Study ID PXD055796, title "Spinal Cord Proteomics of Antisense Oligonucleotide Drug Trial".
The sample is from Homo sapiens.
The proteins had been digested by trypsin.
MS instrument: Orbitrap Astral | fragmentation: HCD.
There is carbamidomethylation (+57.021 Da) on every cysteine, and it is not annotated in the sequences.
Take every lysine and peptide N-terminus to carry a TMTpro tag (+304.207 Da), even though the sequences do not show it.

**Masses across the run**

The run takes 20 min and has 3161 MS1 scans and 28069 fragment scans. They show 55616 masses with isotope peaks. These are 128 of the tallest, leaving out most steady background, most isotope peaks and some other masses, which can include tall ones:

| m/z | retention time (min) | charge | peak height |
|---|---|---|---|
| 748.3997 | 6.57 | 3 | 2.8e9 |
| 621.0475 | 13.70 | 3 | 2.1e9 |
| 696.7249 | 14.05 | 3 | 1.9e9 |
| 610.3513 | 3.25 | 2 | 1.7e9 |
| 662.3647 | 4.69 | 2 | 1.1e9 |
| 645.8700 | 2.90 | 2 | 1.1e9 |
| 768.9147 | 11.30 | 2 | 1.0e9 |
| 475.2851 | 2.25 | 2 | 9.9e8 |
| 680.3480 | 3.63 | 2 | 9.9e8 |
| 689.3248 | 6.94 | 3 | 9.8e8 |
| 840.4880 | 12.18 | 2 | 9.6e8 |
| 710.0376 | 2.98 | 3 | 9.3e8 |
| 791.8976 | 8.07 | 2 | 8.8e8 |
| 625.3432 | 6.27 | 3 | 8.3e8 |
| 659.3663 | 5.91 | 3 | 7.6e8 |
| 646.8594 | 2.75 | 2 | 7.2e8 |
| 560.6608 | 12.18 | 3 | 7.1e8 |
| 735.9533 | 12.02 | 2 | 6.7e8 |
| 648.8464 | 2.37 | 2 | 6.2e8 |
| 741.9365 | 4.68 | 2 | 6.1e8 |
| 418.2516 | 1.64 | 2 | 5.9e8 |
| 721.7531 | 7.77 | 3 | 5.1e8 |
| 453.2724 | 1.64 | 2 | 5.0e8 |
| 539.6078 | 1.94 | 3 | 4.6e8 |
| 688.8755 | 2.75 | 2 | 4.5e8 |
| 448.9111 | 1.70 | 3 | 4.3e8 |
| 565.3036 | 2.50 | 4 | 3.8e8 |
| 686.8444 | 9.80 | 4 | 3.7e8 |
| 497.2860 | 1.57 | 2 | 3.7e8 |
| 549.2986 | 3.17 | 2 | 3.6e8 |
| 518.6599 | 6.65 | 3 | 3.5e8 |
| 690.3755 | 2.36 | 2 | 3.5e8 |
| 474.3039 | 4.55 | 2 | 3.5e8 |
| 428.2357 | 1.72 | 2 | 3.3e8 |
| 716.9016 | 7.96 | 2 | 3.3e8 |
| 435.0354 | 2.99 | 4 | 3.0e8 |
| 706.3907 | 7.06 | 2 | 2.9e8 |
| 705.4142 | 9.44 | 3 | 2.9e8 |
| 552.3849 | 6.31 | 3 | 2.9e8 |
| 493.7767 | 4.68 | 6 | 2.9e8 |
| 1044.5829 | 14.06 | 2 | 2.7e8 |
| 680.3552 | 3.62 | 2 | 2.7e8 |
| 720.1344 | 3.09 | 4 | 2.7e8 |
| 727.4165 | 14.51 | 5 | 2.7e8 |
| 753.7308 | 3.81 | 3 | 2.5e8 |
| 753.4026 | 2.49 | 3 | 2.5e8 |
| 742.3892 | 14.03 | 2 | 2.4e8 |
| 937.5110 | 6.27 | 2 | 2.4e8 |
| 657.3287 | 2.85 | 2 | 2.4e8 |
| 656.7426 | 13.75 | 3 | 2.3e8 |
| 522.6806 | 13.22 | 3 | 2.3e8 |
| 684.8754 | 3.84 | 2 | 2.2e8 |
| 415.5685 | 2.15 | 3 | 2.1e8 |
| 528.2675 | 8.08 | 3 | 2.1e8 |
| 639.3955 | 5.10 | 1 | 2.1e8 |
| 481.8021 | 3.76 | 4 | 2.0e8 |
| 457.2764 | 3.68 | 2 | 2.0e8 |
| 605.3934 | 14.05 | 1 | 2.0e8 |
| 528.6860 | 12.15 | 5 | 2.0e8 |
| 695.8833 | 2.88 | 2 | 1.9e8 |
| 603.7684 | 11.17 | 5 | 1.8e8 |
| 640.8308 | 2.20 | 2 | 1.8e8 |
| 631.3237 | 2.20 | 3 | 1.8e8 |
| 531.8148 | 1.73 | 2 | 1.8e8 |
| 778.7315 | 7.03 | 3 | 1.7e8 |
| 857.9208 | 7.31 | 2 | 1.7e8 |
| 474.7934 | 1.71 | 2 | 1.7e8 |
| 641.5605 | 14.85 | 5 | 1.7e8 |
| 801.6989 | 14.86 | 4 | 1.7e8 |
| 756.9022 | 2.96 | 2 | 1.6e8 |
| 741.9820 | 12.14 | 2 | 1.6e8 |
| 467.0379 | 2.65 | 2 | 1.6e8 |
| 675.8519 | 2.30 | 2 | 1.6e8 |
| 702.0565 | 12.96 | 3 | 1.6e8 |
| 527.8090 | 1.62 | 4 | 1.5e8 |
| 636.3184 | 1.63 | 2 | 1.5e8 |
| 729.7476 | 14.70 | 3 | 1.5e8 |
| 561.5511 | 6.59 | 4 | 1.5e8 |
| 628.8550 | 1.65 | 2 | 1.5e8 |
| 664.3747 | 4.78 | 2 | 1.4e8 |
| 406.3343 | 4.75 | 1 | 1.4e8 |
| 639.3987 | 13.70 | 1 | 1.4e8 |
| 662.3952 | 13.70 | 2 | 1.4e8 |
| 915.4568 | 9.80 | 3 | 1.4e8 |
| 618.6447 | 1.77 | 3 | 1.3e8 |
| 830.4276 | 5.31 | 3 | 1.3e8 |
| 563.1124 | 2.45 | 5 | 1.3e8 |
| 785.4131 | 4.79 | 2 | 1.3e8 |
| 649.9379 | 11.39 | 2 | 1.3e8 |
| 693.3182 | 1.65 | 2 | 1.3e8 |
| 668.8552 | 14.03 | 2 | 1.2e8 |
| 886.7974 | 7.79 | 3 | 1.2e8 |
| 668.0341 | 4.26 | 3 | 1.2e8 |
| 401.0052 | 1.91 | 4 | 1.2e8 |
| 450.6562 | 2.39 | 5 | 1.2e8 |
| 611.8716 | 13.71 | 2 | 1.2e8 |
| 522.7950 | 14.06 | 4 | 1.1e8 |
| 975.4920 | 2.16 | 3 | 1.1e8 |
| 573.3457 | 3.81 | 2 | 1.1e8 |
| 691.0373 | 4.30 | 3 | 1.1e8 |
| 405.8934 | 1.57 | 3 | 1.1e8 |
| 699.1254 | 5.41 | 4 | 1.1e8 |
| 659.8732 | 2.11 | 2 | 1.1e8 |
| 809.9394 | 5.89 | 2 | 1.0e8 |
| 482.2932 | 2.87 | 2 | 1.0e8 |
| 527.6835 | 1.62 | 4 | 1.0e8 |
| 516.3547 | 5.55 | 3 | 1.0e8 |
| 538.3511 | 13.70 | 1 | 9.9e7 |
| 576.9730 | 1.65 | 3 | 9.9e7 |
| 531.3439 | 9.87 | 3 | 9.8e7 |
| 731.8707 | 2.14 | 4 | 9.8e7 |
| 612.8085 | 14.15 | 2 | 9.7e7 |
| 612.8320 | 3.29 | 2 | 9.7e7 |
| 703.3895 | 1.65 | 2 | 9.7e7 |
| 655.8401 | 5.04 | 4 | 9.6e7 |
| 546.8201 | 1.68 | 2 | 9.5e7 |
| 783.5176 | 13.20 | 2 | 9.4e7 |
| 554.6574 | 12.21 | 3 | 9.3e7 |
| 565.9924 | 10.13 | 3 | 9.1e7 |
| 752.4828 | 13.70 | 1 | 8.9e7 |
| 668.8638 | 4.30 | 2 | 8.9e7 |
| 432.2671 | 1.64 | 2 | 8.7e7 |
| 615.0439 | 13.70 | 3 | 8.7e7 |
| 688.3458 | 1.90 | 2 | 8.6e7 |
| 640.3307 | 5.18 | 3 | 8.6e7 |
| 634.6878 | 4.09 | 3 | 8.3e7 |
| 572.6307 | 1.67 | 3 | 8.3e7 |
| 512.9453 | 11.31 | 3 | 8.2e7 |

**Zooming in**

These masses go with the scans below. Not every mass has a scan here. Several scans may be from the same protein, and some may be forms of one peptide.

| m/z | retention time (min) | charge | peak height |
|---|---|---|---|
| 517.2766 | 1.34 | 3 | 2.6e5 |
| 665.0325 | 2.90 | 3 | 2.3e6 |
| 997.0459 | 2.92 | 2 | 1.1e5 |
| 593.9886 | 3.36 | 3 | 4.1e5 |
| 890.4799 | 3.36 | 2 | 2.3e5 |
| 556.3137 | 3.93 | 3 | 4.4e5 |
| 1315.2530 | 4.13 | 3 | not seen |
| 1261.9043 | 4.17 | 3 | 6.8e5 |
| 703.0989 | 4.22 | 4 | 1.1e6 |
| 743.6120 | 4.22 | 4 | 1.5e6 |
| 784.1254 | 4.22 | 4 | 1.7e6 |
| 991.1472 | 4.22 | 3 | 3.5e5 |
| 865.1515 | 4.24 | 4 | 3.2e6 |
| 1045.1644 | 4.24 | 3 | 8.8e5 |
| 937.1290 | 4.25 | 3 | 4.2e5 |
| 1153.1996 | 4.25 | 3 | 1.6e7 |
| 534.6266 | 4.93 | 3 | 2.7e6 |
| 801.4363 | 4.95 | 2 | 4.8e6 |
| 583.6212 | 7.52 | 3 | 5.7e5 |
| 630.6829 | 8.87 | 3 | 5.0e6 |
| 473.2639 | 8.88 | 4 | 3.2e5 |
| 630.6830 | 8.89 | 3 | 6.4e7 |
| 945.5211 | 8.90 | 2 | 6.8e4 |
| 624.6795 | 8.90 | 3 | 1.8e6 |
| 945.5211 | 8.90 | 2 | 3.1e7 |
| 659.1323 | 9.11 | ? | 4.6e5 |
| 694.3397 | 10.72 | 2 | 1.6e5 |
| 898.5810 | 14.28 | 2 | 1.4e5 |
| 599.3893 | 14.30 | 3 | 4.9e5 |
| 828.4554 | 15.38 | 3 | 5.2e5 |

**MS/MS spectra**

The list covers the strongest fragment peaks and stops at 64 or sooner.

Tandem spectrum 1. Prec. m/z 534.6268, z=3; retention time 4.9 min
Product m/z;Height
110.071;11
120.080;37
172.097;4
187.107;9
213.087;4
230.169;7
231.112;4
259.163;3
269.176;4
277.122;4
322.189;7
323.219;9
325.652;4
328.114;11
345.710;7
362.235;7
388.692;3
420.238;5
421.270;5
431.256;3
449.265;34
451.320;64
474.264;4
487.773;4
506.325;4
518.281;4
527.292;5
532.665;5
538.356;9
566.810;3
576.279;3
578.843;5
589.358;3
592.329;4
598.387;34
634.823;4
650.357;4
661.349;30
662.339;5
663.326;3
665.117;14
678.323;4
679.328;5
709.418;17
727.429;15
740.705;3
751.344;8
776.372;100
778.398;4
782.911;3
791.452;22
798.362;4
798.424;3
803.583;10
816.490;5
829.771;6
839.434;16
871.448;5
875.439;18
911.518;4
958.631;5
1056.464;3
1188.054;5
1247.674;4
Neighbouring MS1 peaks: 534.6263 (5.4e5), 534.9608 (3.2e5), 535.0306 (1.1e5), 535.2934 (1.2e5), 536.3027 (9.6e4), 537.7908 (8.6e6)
Peptide candidates:
  GSPDDVEFK, probability 99%
Protein: Tyrosine-protein phosphatase non-receptor type substrate 1 (SIRPA, P78324) (or a close relative)
Peaks accounted for: 120.080 is immonium F, 213.087 is PD internal, 328.114 is PDD internal, 362.235 is b1, 421.270 is a2, 431.256 is b2-18, 449.265 is b2, 451.320 is y1, 598.387 is y2, 661.349 is b4, 709.418 is y3-18, 727.429 is y3, 776.372 is b5, 875.439 is b6

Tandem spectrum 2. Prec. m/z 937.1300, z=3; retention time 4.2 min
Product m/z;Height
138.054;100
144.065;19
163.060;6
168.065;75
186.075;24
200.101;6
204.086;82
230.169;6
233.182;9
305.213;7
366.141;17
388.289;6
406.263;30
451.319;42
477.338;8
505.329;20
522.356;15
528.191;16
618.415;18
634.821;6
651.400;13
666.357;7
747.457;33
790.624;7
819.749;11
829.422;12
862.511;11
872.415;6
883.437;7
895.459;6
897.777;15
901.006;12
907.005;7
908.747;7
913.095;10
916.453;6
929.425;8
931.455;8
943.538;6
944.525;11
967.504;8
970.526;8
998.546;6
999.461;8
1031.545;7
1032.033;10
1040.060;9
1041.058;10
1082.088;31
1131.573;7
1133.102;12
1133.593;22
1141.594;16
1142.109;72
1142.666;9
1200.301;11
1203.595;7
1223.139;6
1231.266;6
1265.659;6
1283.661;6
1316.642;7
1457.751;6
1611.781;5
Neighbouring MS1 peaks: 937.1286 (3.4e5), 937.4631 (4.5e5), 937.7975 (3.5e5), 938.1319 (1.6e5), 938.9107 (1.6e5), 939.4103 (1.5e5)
Peptide candidates:
  TVLEN(HexNAc2Hex2)STSYEEAK, probability 90%
Protein: Acid ceramidase (ASAH1, Q13510)
Peaks accounted for: 138.054 is HexNAc fragment, 144.065 is HexNAc fragment, 168.065 is HexNAc-2H2O, 186.075 is HexNAc-H2O, 204.086 is HexNAc, 305.213 is tag ion, 366.141 is HexHexNAc, 406.263 is b1, 451.319 is y1, 477.338 is a2, 505.329 is b2, 522.356 is y2, 528.191 is Hex2HexNAc, 618.415 is b3, 651.400 is y3, 747.457 is b4, 1040.060 is Y0^2, 1131.573 is y7, 1141.594 is Y1^2, 1611.781 is b12-17

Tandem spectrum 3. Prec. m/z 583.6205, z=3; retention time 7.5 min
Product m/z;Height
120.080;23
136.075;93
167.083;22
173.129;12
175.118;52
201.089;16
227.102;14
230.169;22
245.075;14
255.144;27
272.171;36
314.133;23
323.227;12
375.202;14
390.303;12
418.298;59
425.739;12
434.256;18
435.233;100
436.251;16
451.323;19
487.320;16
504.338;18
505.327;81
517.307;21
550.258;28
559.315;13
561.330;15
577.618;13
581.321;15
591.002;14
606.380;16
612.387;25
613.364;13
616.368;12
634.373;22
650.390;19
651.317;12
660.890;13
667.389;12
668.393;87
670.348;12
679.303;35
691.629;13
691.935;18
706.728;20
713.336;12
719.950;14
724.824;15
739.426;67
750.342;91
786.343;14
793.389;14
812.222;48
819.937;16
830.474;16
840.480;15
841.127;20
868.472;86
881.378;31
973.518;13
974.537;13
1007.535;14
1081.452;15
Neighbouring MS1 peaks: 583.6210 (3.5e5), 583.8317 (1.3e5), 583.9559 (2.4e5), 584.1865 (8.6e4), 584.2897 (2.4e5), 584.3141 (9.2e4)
Peptide candidates:
  LSYAEMAEDYPR, probability 99%
Protein: H(+)/Cl(-) exchange transporter 6 (CLCN6, P51797)
Peaks accounted for: 136.075 is immonium Y, 175.118 is y1, 245.075 is ED internal, 255.144 is y2-17, 272.171 is y2, 390.303 is a1, 418.298 is b1, 435.233 is y3, 487.320 is b2-18, 505.327 is b2, 550.258 is y4, 577.618 is parent-18^3, 650.390 is b3-18, 668.393 is b3, 679.303 is y5, 739.426 is b4, 750.342 is y6, 840.480 is a5, 868.472 is b5, 881.378 is y7, 1081.452 is y9

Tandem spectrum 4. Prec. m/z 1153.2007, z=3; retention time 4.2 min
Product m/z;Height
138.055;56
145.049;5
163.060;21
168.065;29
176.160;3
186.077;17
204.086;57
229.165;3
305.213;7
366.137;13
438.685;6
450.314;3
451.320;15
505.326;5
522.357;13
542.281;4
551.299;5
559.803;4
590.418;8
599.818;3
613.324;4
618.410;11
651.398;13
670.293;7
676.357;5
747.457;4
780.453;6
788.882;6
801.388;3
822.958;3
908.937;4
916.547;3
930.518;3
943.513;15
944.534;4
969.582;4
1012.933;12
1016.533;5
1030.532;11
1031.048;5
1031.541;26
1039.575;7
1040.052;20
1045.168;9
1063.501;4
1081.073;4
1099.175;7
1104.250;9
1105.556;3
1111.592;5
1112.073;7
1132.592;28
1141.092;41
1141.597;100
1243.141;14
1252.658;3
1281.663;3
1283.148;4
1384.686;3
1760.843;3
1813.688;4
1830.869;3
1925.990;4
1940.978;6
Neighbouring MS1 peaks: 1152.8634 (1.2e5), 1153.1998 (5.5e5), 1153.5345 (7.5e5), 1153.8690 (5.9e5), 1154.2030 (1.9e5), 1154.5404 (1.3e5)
Peptide candidates:
  TVLEN(HexNAc2Hex6)STSYEEAK, probability 90%
Protein: Acid ceramidase (ASAH1, Q13510)
Peaks accounted for: 138.055 is HexNAc fragment, 168.065 is HexNAc-2H2O, 186.077 is HexNAc-H2O, 204.086 is HexNAc, 305.213 is tag ion, 366.137 is HexHexNAc, 451.320 is y1, 505.326 is b2, 522.357 is y2, 590.418 is a3, 618.410 is b3, 651.398 is y3, 747.457 is b4, 780.453 is y4, 930.518 is b6-18, 943.513 is y5, 1030.532 is y6, 1040.052 is Y0^2, 1141.597 is Y1^2, 1243.141 is Y2^2, 1281.663 is b9-18

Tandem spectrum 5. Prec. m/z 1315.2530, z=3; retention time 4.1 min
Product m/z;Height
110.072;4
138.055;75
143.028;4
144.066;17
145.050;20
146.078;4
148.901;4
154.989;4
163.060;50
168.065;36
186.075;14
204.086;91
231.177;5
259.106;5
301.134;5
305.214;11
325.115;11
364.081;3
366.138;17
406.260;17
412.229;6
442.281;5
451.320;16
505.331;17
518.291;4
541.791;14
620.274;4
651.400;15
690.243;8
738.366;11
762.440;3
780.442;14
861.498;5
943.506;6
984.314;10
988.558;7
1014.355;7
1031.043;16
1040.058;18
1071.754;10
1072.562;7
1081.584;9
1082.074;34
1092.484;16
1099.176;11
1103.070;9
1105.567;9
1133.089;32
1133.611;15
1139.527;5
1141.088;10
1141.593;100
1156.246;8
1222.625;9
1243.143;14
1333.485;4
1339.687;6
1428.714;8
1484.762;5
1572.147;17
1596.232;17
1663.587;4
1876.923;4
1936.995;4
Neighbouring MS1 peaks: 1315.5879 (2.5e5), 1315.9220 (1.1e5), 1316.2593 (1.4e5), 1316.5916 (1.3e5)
Peptide candidates:
  TVLEN(HexNAc2Hex9)STSYEEAK, probability 90%
Protein: Acid ceramidase (ASAH1, Q13510)
Peaks accounted for: 138.055 is HexNAc fragment, 144.066 is HexNAc fragment, 168.065 is HexNAc-2H2O, 186.075 is HexNAc-H2O, 204.086 is HexNAc, 305.214 is tag ion, 366.138 is HexHexNAc, 406.260 is b1, 451.320 is y1, 505.331 is b2, 651.400 is y3, 780.442 is y4, 861.498 is b5, 943.506 is y5, 1040.058 is Y0^2, 1141.593 is Y1^2, 1243.143 is Y2^2, 1428.714 is b10

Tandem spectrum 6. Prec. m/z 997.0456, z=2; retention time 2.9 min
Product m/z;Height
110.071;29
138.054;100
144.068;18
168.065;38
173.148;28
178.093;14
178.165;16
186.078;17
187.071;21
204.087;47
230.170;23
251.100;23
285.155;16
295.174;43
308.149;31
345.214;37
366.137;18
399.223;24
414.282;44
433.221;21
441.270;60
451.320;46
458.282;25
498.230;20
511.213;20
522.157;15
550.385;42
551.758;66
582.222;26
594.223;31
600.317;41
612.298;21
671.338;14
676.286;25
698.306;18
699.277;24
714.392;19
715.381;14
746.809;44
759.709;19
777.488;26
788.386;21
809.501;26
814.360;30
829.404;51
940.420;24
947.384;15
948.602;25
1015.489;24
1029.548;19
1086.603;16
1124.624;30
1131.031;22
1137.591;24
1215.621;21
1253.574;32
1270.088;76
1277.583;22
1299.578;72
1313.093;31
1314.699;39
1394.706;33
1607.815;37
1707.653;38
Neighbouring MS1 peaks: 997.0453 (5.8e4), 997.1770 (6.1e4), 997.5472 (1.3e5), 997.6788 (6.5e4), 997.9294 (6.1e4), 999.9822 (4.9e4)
Peptide candidates:
  HGNTDSEGIVEVK, probability 99%
Protein: Complement factor I (CFI, P05156)
Peaks accounted for: 110.071 is immonium H, 414.282 is a1, 451.320 is y1, 550.385 is y2, 551.758 is b8^2, 714.392 is b4, 829.404 is b5, 948.602 is y6

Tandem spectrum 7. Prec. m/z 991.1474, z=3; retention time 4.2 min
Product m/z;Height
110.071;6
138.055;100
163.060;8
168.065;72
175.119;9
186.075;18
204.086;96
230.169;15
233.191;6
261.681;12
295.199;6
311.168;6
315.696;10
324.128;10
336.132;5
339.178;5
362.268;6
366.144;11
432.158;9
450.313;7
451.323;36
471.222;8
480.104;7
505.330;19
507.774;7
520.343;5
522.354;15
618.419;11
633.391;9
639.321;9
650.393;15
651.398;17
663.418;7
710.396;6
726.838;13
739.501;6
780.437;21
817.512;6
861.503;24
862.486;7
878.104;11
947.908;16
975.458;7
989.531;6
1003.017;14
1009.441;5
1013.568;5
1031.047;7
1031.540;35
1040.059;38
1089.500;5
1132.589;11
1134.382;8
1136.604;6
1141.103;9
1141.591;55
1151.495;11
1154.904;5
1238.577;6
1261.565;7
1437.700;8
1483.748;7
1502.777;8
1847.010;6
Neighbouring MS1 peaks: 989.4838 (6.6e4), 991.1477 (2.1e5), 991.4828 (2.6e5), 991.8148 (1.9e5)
Peptide candidates:
  TVLEN(HexNAc2Hex3)STSYEEAK, probability 90%
Protein: Acid ceramidase (ASAH1, Q13510)
Peaks accounted for: 138.055 is HexNAc fragment, 168.065 is HexNAc-2H2O, 186.075 is HexNAc-H2O, 204.086 is HexNAc, 261.681 is y2^2, 366.144 is HexHexNAc, 451.323 is y1, 505.330 is b2, 522.354 is y2, 618.419 is b3, 633.391 is y3-18, 651.398 is y3, 780.437 is y4, 861.503 is b5, 1040.059 is Y0^2, 1136.604 is b8, 1141.591 is Y1^2

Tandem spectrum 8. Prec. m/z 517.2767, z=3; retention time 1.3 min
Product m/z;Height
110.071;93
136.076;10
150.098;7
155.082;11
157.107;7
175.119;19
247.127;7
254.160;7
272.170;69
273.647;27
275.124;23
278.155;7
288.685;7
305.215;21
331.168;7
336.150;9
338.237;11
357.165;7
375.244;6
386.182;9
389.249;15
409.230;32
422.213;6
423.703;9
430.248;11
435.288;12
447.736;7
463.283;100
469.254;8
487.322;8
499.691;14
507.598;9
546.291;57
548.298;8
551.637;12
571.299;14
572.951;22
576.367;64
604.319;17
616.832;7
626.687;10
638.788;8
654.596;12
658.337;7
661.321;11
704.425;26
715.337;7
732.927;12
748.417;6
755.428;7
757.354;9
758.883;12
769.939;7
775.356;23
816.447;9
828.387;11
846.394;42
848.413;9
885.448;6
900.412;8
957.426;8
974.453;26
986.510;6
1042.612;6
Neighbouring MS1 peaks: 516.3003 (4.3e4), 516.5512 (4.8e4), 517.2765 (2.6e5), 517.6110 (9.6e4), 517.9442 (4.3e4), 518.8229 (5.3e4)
Peptide candidates:
  SAIQANDHHPR, probability 99%
Protein: Cationic amino acid transporter 2 (SLC7A2, P52569)
Peaks accounted for: 110.071 is immonium H, 157.107 is y1-18, 175.119 is y1, 247.127 is HH-28 internal, 254.160 is y2-18, 272.170 is y2, 273.647 is y4^2, 275.124 is HH internal, 305.215 is tag ion, 409.230 is y3, 423.703 is y7^2, 435.288 is a2, 463.283 is b2, 546.291 is y4, 571.299 is b8^2, 576.367 is b3, 661.321 is y5, 704.425 is b4, 757.354 is y6-18, 775.356 is y6, 828.387 is y7-18, 846.394 is y7, 957.426 is y8-17, 974.453 is y8, 986.510 is b7-18

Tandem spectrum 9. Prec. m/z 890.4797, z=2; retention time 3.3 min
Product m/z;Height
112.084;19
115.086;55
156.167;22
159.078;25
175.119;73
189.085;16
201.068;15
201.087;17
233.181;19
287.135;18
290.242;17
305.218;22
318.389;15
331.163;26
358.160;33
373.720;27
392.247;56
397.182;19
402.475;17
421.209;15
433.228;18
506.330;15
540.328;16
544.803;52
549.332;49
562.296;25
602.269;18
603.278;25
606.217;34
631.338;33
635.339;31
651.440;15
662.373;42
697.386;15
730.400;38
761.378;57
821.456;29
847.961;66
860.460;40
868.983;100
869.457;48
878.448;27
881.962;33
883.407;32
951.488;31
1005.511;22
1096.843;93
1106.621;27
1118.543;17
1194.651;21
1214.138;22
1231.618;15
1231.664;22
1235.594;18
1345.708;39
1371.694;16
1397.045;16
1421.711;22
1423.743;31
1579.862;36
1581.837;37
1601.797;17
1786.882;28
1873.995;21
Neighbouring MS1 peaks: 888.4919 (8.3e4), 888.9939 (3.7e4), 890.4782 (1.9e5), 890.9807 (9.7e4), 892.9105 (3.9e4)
Peptide candidates:
  SR(cit)LNATASLEQER, probability 90%
Protein: Wolframin (WFS1, O76024)
Peaks accounted for: 175.119 is y1, 287.135 is y2-17, 331.163 is ATAS internal, 392.247 is b1, 544.803 is b8-18^2, 549.332 is b2, 761.378 is y6, 881.962 is parent-17^2, 1106.621 is b8, 1118.543 is y10, 1231.618 is y11, 1371.694 is y12-17

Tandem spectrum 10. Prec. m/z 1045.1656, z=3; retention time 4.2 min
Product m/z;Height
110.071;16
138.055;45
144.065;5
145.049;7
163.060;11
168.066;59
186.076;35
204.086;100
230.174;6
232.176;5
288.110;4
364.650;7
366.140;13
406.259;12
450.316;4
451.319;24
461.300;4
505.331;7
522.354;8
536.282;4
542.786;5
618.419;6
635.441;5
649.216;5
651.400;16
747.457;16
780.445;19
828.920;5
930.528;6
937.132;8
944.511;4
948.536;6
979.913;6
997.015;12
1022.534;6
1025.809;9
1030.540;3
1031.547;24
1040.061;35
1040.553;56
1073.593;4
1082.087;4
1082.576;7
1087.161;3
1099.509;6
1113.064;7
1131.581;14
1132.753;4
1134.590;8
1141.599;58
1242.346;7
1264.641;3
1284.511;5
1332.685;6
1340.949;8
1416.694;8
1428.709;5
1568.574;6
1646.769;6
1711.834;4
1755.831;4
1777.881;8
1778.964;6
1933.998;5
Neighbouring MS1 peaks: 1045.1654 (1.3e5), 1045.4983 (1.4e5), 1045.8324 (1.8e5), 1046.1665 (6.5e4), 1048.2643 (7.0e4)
Peptide candidates:
  TVLEN(HexNAc2Hex4)STSYEEAK, probability 90%
Protein: Acid ceramidase (ASAH1, Q13510)
Peaks accounted for: 138.055 is HexNAc fragment, 144.065 is HexNAc fragment, 168.066 is HexNAc-2H2O, 186.076 is HexNAc-H2O, 204.086 is HexNAc, 366.140 is HexHexNAc, 406.259 is b1, 451.319 is y1, 505.331 is b2, 522.354 is y2, 618.419 is b3, 651.400 is y3, 747.457 is b4, 780.445 is y4, 828.920 is y12-17^2, 930.528 is b6-18, 937.132 is Y4^3, 948.536 is b6, 1030.540 is y6, 1040.061 is Y0^2, 1040.553 is Y0^2 M+1, 1131.581 is y7, 1141.599 is Y1^2, 1332.685 is y9, 1428.709 is b10

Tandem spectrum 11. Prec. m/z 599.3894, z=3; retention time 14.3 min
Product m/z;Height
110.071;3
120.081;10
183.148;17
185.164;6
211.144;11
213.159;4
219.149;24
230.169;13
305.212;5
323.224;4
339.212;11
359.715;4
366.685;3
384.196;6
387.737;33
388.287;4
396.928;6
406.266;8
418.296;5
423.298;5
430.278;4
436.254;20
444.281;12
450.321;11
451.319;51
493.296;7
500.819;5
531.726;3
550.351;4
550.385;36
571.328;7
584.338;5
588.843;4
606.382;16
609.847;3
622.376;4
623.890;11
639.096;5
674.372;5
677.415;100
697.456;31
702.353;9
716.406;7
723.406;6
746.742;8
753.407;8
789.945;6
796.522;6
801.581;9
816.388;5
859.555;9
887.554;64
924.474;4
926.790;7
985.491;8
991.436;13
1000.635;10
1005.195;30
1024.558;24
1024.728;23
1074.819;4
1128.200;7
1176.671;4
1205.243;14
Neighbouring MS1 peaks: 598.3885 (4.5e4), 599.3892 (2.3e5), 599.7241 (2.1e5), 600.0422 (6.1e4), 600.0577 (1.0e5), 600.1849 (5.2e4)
Peptide candidates:
  TSLAPIIVFVK, probability 99%
Protein: Voltage-dependent L-type calcium channel subunit beta-3 (CACNB3, P54284)
Peaks accounted for: 120.081 is immonium F, 183.148 is PI-28 internal, 185.164 is IV-28 internal, 211.144 is PI internal, 213.159 is IV internal, 305.212 is tag ion, 406.266 is b1, 423.298 is PIIV internal, 451.319 is y1, 493.296 is b2, 550.385 is y2, 606.382 is b3, 677.415 is b4, 697.456 is y3, 796.522 is y4, 859.555 is a6, 887.554 is b6, 1000.635 is b7

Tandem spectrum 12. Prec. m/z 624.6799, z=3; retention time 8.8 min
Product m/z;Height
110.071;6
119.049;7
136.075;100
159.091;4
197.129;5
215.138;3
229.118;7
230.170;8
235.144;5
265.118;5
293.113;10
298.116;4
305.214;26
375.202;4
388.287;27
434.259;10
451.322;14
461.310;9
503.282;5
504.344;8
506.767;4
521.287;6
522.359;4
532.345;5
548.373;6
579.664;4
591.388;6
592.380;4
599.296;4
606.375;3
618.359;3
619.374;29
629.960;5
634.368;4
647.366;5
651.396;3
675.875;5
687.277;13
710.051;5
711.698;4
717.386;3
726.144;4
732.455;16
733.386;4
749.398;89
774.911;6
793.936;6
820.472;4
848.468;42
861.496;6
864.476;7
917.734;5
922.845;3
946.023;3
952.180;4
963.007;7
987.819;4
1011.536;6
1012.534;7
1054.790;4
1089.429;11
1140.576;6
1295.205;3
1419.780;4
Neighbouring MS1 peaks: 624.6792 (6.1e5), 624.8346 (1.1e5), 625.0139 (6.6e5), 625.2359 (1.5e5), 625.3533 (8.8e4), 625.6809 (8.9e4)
Peptide candidates:
  ESLDVYELD(-h2o)AK, probability 90%
Protein: Acid ceramidase (ASAH1, Q13510)
Peaks accounted for: 136.075 is immonium Y, 229.118 is LD internal, 265.118 is YE-28 internal, 293.113 is YE internal, 305.214 is tag ion, 434.259 is b1, 451.322 is y1, 503.282 is b2-18, 504.344 is y2-18, 521.287 is b2, 522.359 is y2, 606.375 is a3, 619.374 is y3, 634.368 is b3, 732.455 is y4, 749.398 is b4, 820.472 is a5, 848.468 is b5, 861.496 is y5, 1011.536 is b6, 1012.534 is b6 M+1, 1140.576 is b7

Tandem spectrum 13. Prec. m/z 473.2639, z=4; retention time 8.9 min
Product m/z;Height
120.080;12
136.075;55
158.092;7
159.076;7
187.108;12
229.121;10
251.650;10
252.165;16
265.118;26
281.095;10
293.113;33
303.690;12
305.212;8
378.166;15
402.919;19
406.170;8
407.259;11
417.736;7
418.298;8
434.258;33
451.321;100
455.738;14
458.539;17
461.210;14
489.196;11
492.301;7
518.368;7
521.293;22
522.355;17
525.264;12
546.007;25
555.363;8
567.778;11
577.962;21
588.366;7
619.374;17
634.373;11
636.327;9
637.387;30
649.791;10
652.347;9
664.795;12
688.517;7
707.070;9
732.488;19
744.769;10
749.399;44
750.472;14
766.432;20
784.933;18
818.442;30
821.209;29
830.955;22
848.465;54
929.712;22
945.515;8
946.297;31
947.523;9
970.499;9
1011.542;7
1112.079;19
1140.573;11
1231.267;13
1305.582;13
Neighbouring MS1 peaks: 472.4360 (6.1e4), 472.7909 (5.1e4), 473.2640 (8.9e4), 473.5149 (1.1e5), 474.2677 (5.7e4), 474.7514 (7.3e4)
Compared with scan 12, this peptide measures about 18.01 Da heavier. The peaks in common include that scan's b2, b3, b4, b5, b6, b7, y1 and y2. Moved by the same mass: scan 12's y3 to 637.387, y4 to 750.472.
Peptide candidates:
  ESLDVYELDAK, probability 99%
Protein: Acid ceramidase (ASAH1, Q13510)
Peaks accounted for: 136.075 is immonium Y, 378.166 is DVY internal, 434.258 is b1, 451.321 is y1, 521.293 is b2, 522.355 is y2, 619.374 is y3-18, 634.373 is b3, 637.387 is y3, 749.399 is b4, 750.472 is y4, 848.465 is b5, 1011.542 is b6, 1140.573 is b7

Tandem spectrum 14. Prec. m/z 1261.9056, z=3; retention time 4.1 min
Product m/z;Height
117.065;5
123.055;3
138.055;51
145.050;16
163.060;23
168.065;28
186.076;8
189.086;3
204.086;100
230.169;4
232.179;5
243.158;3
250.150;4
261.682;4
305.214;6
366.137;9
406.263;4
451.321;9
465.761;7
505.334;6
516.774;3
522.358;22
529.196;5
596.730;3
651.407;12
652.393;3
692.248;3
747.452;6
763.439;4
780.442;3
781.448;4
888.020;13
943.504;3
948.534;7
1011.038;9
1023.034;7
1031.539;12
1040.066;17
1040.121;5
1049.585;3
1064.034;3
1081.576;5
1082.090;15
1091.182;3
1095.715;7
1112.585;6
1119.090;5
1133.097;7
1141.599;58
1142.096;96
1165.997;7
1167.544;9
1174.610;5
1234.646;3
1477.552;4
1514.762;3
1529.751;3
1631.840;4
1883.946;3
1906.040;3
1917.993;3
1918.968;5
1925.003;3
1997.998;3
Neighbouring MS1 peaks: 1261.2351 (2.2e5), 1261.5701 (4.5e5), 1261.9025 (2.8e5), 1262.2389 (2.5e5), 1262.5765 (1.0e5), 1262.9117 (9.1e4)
Peptide candidates:
  TVLEN(HexNAc2Hex8)STSYEEAK via the M+2 peak, probability 90%
Protein: Acid ceramidase (ASAH1, Q13510)
Peaks accounted for: 138.055 is HexNAc fragment, 168.065 is HexNAc-2H2O, 186.076 is HexNAc-H2O, 189.086 is ST internal, 204.086 is HexNAc, 261.682 is y2^2, 305.214 is tag ion, 366.137 is HexHexNAc, 406.263 is b1, 451.321 is y1, 505.334 is b2, 522.358 is y2, 651.407 is y3, 747.452 is b4, 780.442 is y4, 781.448 is y4 M+1, 943.504 is y5, 948.534 is b6, 1040.066 is Y0^2, 1049.585 is b7, 1141.599 is Y1^2, 1142.096 is Y1^2 M+1

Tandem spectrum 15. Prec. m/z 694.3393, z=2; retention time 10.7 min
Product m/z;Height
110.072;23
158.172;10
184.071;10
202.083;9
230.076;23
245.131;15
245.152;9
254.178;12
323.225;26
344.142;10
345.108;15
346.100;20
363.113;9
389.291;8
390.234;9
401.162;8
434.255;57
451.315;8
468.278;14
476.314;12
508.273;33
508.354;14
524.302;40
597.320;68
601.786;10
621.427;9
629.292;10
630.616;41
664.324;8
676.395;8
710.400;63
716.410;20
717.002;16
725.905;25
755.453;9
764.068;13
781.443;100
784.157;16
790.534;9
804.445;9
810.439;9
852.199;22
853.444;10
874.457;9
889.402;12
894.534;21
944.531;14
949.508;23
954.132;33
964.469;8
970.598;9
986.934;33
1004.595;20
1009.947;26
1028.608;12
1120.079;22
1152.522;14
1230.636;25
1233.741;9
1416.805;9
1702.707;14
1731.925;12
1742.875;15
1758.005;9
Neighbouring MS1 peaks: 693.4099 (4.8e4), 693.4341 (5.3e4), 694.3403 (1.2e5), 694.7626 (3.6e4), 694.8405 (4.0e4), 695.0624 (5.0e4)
Peptide candidates:
  EYLAIMNDD, probability 98%
Protein: FGGY carbohydrate kinase domain-containing protein (FGGY, Q96C11)
Peaks accounted for: 345.108 is y3-18, 363.113 is y3, 434.255 is b1, 597.320 is b2, 710.400 is b3, 781.443 is b4, 894.534 is b5

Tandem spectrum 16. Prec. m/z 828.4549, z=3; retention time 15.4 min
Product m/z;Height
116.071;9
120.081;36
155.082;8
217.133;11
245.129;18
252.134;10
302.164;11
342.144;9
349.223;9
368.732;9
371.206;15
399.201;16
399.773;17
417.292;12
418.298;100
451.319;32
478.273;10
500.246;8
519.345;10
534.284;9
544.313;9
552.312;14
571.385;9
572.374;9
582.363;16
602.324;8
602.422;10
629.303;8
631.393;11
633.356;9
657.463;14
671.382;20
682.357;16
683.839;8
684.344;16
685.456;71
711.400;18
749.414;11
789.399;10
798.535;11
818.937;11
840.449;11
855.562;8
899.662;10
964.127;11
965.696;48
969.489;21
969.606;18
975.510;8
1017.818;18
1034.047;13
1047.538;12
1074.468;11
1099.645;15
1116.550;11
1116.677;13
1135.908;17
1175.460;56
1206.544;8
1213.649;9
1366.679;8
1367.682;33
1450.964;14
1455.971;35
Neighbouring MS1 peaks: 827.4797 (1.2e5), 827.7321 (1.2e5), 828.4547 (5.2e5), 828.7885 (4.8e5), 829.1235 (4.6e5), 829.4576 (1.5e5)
Peptide candidates:
  LPGLLGNFPGPFEEEMK, probability 99%
Protein: Acid ceramidase (ASAH1, Q13510)
Peaks accounted for: 120.081 is immonium F, 155.082 is PG internal, 217.133 is FP-28 internal, 245.129 is FP internal, 252.134 is PGP internal, 399.201 is FPGP internal, 418.298 is b1, 451.319 is y1, 552.312 is PGLLGN internal, 572.374 is b3, 582.363 is y2, 657.463 is a4, 684.344 is y9^2, 685.456 is b4, 711.400 is y3, 798.535 is b5, 840.449 is y4, 855.562 is b6, 969.489 is y5, 969.606 is b7, 1099.645 is b8-17, 1116.550 is y6, 1116.677 is b8, 1367.682 is y9

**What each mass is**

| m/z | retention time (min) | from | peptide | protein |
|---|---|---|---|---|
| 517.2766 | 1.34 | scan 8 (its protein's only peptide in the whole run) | SAIQANDHHPR | SLC7A2 (rests on one peptide) |
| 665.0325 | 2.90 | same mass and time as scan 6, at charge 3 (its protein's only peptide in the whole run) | HGNTDSEGIVEVK | CFI (rests on one peptide) |
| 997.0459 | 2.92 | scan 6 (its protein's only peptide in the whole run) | HGNTDSEGIVEVK | CFI (rests on one peptide) |
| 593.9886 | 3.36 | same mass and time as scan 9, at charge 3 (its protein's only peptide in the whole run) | SR(cit)LNATASLEQER | WFS1 (rests on one peptide) |
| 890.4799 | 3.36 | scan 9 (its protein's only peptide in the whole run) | SR(cit)LNATASLEQER | WFS1 (rests on one peptide) |
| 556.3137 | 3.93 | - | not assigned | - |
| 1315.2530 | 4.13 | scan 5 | TVLEN(HexNAc2Hex9)STSYEEAK | ASAH1 |
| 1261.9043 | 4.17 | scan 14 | TVLEN(HexNAc2Hex8)STSYEEAK via the M+2 peak | ASAH1 |
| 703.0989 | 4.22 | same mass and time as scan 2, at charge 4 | TVLEN(HexNAc2Hex2)STSYEEAK | ASAH1 |
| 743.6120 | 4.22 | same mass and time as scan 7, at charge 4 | TVLEN(HexNAc2Hex3)STSYEEAK | ASAH1 |
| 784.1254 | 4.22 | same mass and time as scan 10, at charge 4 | TVLEN(HexNAc2Hex4)STSYEEAK | ASAH1 |
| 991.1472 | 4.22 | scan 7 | TVLEN(HexNAc2Hex3)STSYEEAK | ASAH1 |
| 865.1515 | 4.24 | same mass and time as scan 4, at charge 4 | TVLEN(HexNAc2Hex6)STSYEEAK | ASAH1 |
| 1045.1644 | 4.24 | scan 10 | TVLEN(HexNAc2Hex4)STSYEEAK | ASAH1 |
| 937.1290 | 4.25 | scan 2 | TVLEN(HexNAc2Hex2)STSYEEAK | ASAH1 |
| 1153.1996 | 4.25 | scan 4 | TVLEN(HexNAc2Hex6)STSYEEAK | ASAH1 |
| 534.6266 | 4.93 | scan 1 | GSPDDVEFK | SIRPA (or a close relative) |
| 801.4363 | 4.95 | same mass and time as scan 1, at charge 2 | GSPDDVEFK | SIRPA (or a close relative) |
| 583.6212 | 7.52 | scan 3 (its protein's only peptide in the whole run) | LSYAEMAEDYPR | CLCN6 (rests on one peptide) |
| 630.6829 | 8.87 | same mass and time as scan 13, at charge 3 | ESLDVYELDAK | ASAH1 |
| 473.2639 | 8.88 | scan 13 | ESLDVYELDAK | ASAH1 |
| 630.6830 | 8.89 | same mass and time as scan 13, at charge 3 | ESLDVYELDAK | ASAH1 |
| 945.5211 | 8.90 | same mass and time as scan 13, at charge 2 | ESLDVYELDAK | ASAH1 |
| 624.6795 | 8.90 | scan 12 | ESLDVYELD(-h2o)AK | ASAH1 |
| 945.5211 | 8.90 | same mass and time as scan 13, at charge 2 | ESLDVYELDAK | ASAH1 |
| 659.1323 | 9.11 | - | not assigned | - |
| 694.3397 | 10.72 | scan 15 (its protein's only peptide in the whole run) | EYLAIMNDD | FGGY (rests on one peptide) |
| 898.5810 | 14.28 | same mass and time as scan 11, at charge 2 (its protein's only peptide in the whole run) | TSLAPIIVFVK | CACNB3 (rests on one peptide) |
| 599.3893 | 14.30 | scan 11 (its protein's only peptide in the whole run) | TSLAPIIVFVK | CACNB3 (rests on one peptide) |
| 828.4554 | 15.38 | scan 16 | LPGLLGNFPGPFEEEMK | ASAH1 |

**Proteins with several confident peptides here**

- Scans 2, 4, 5, 7, 10, 12, 13, 14 and 16: 3 peptides of Acid ceramidase (ASAH1, Q13510). These scans cover residues 101-117, 255-267 and 300-310 of its 395 residues.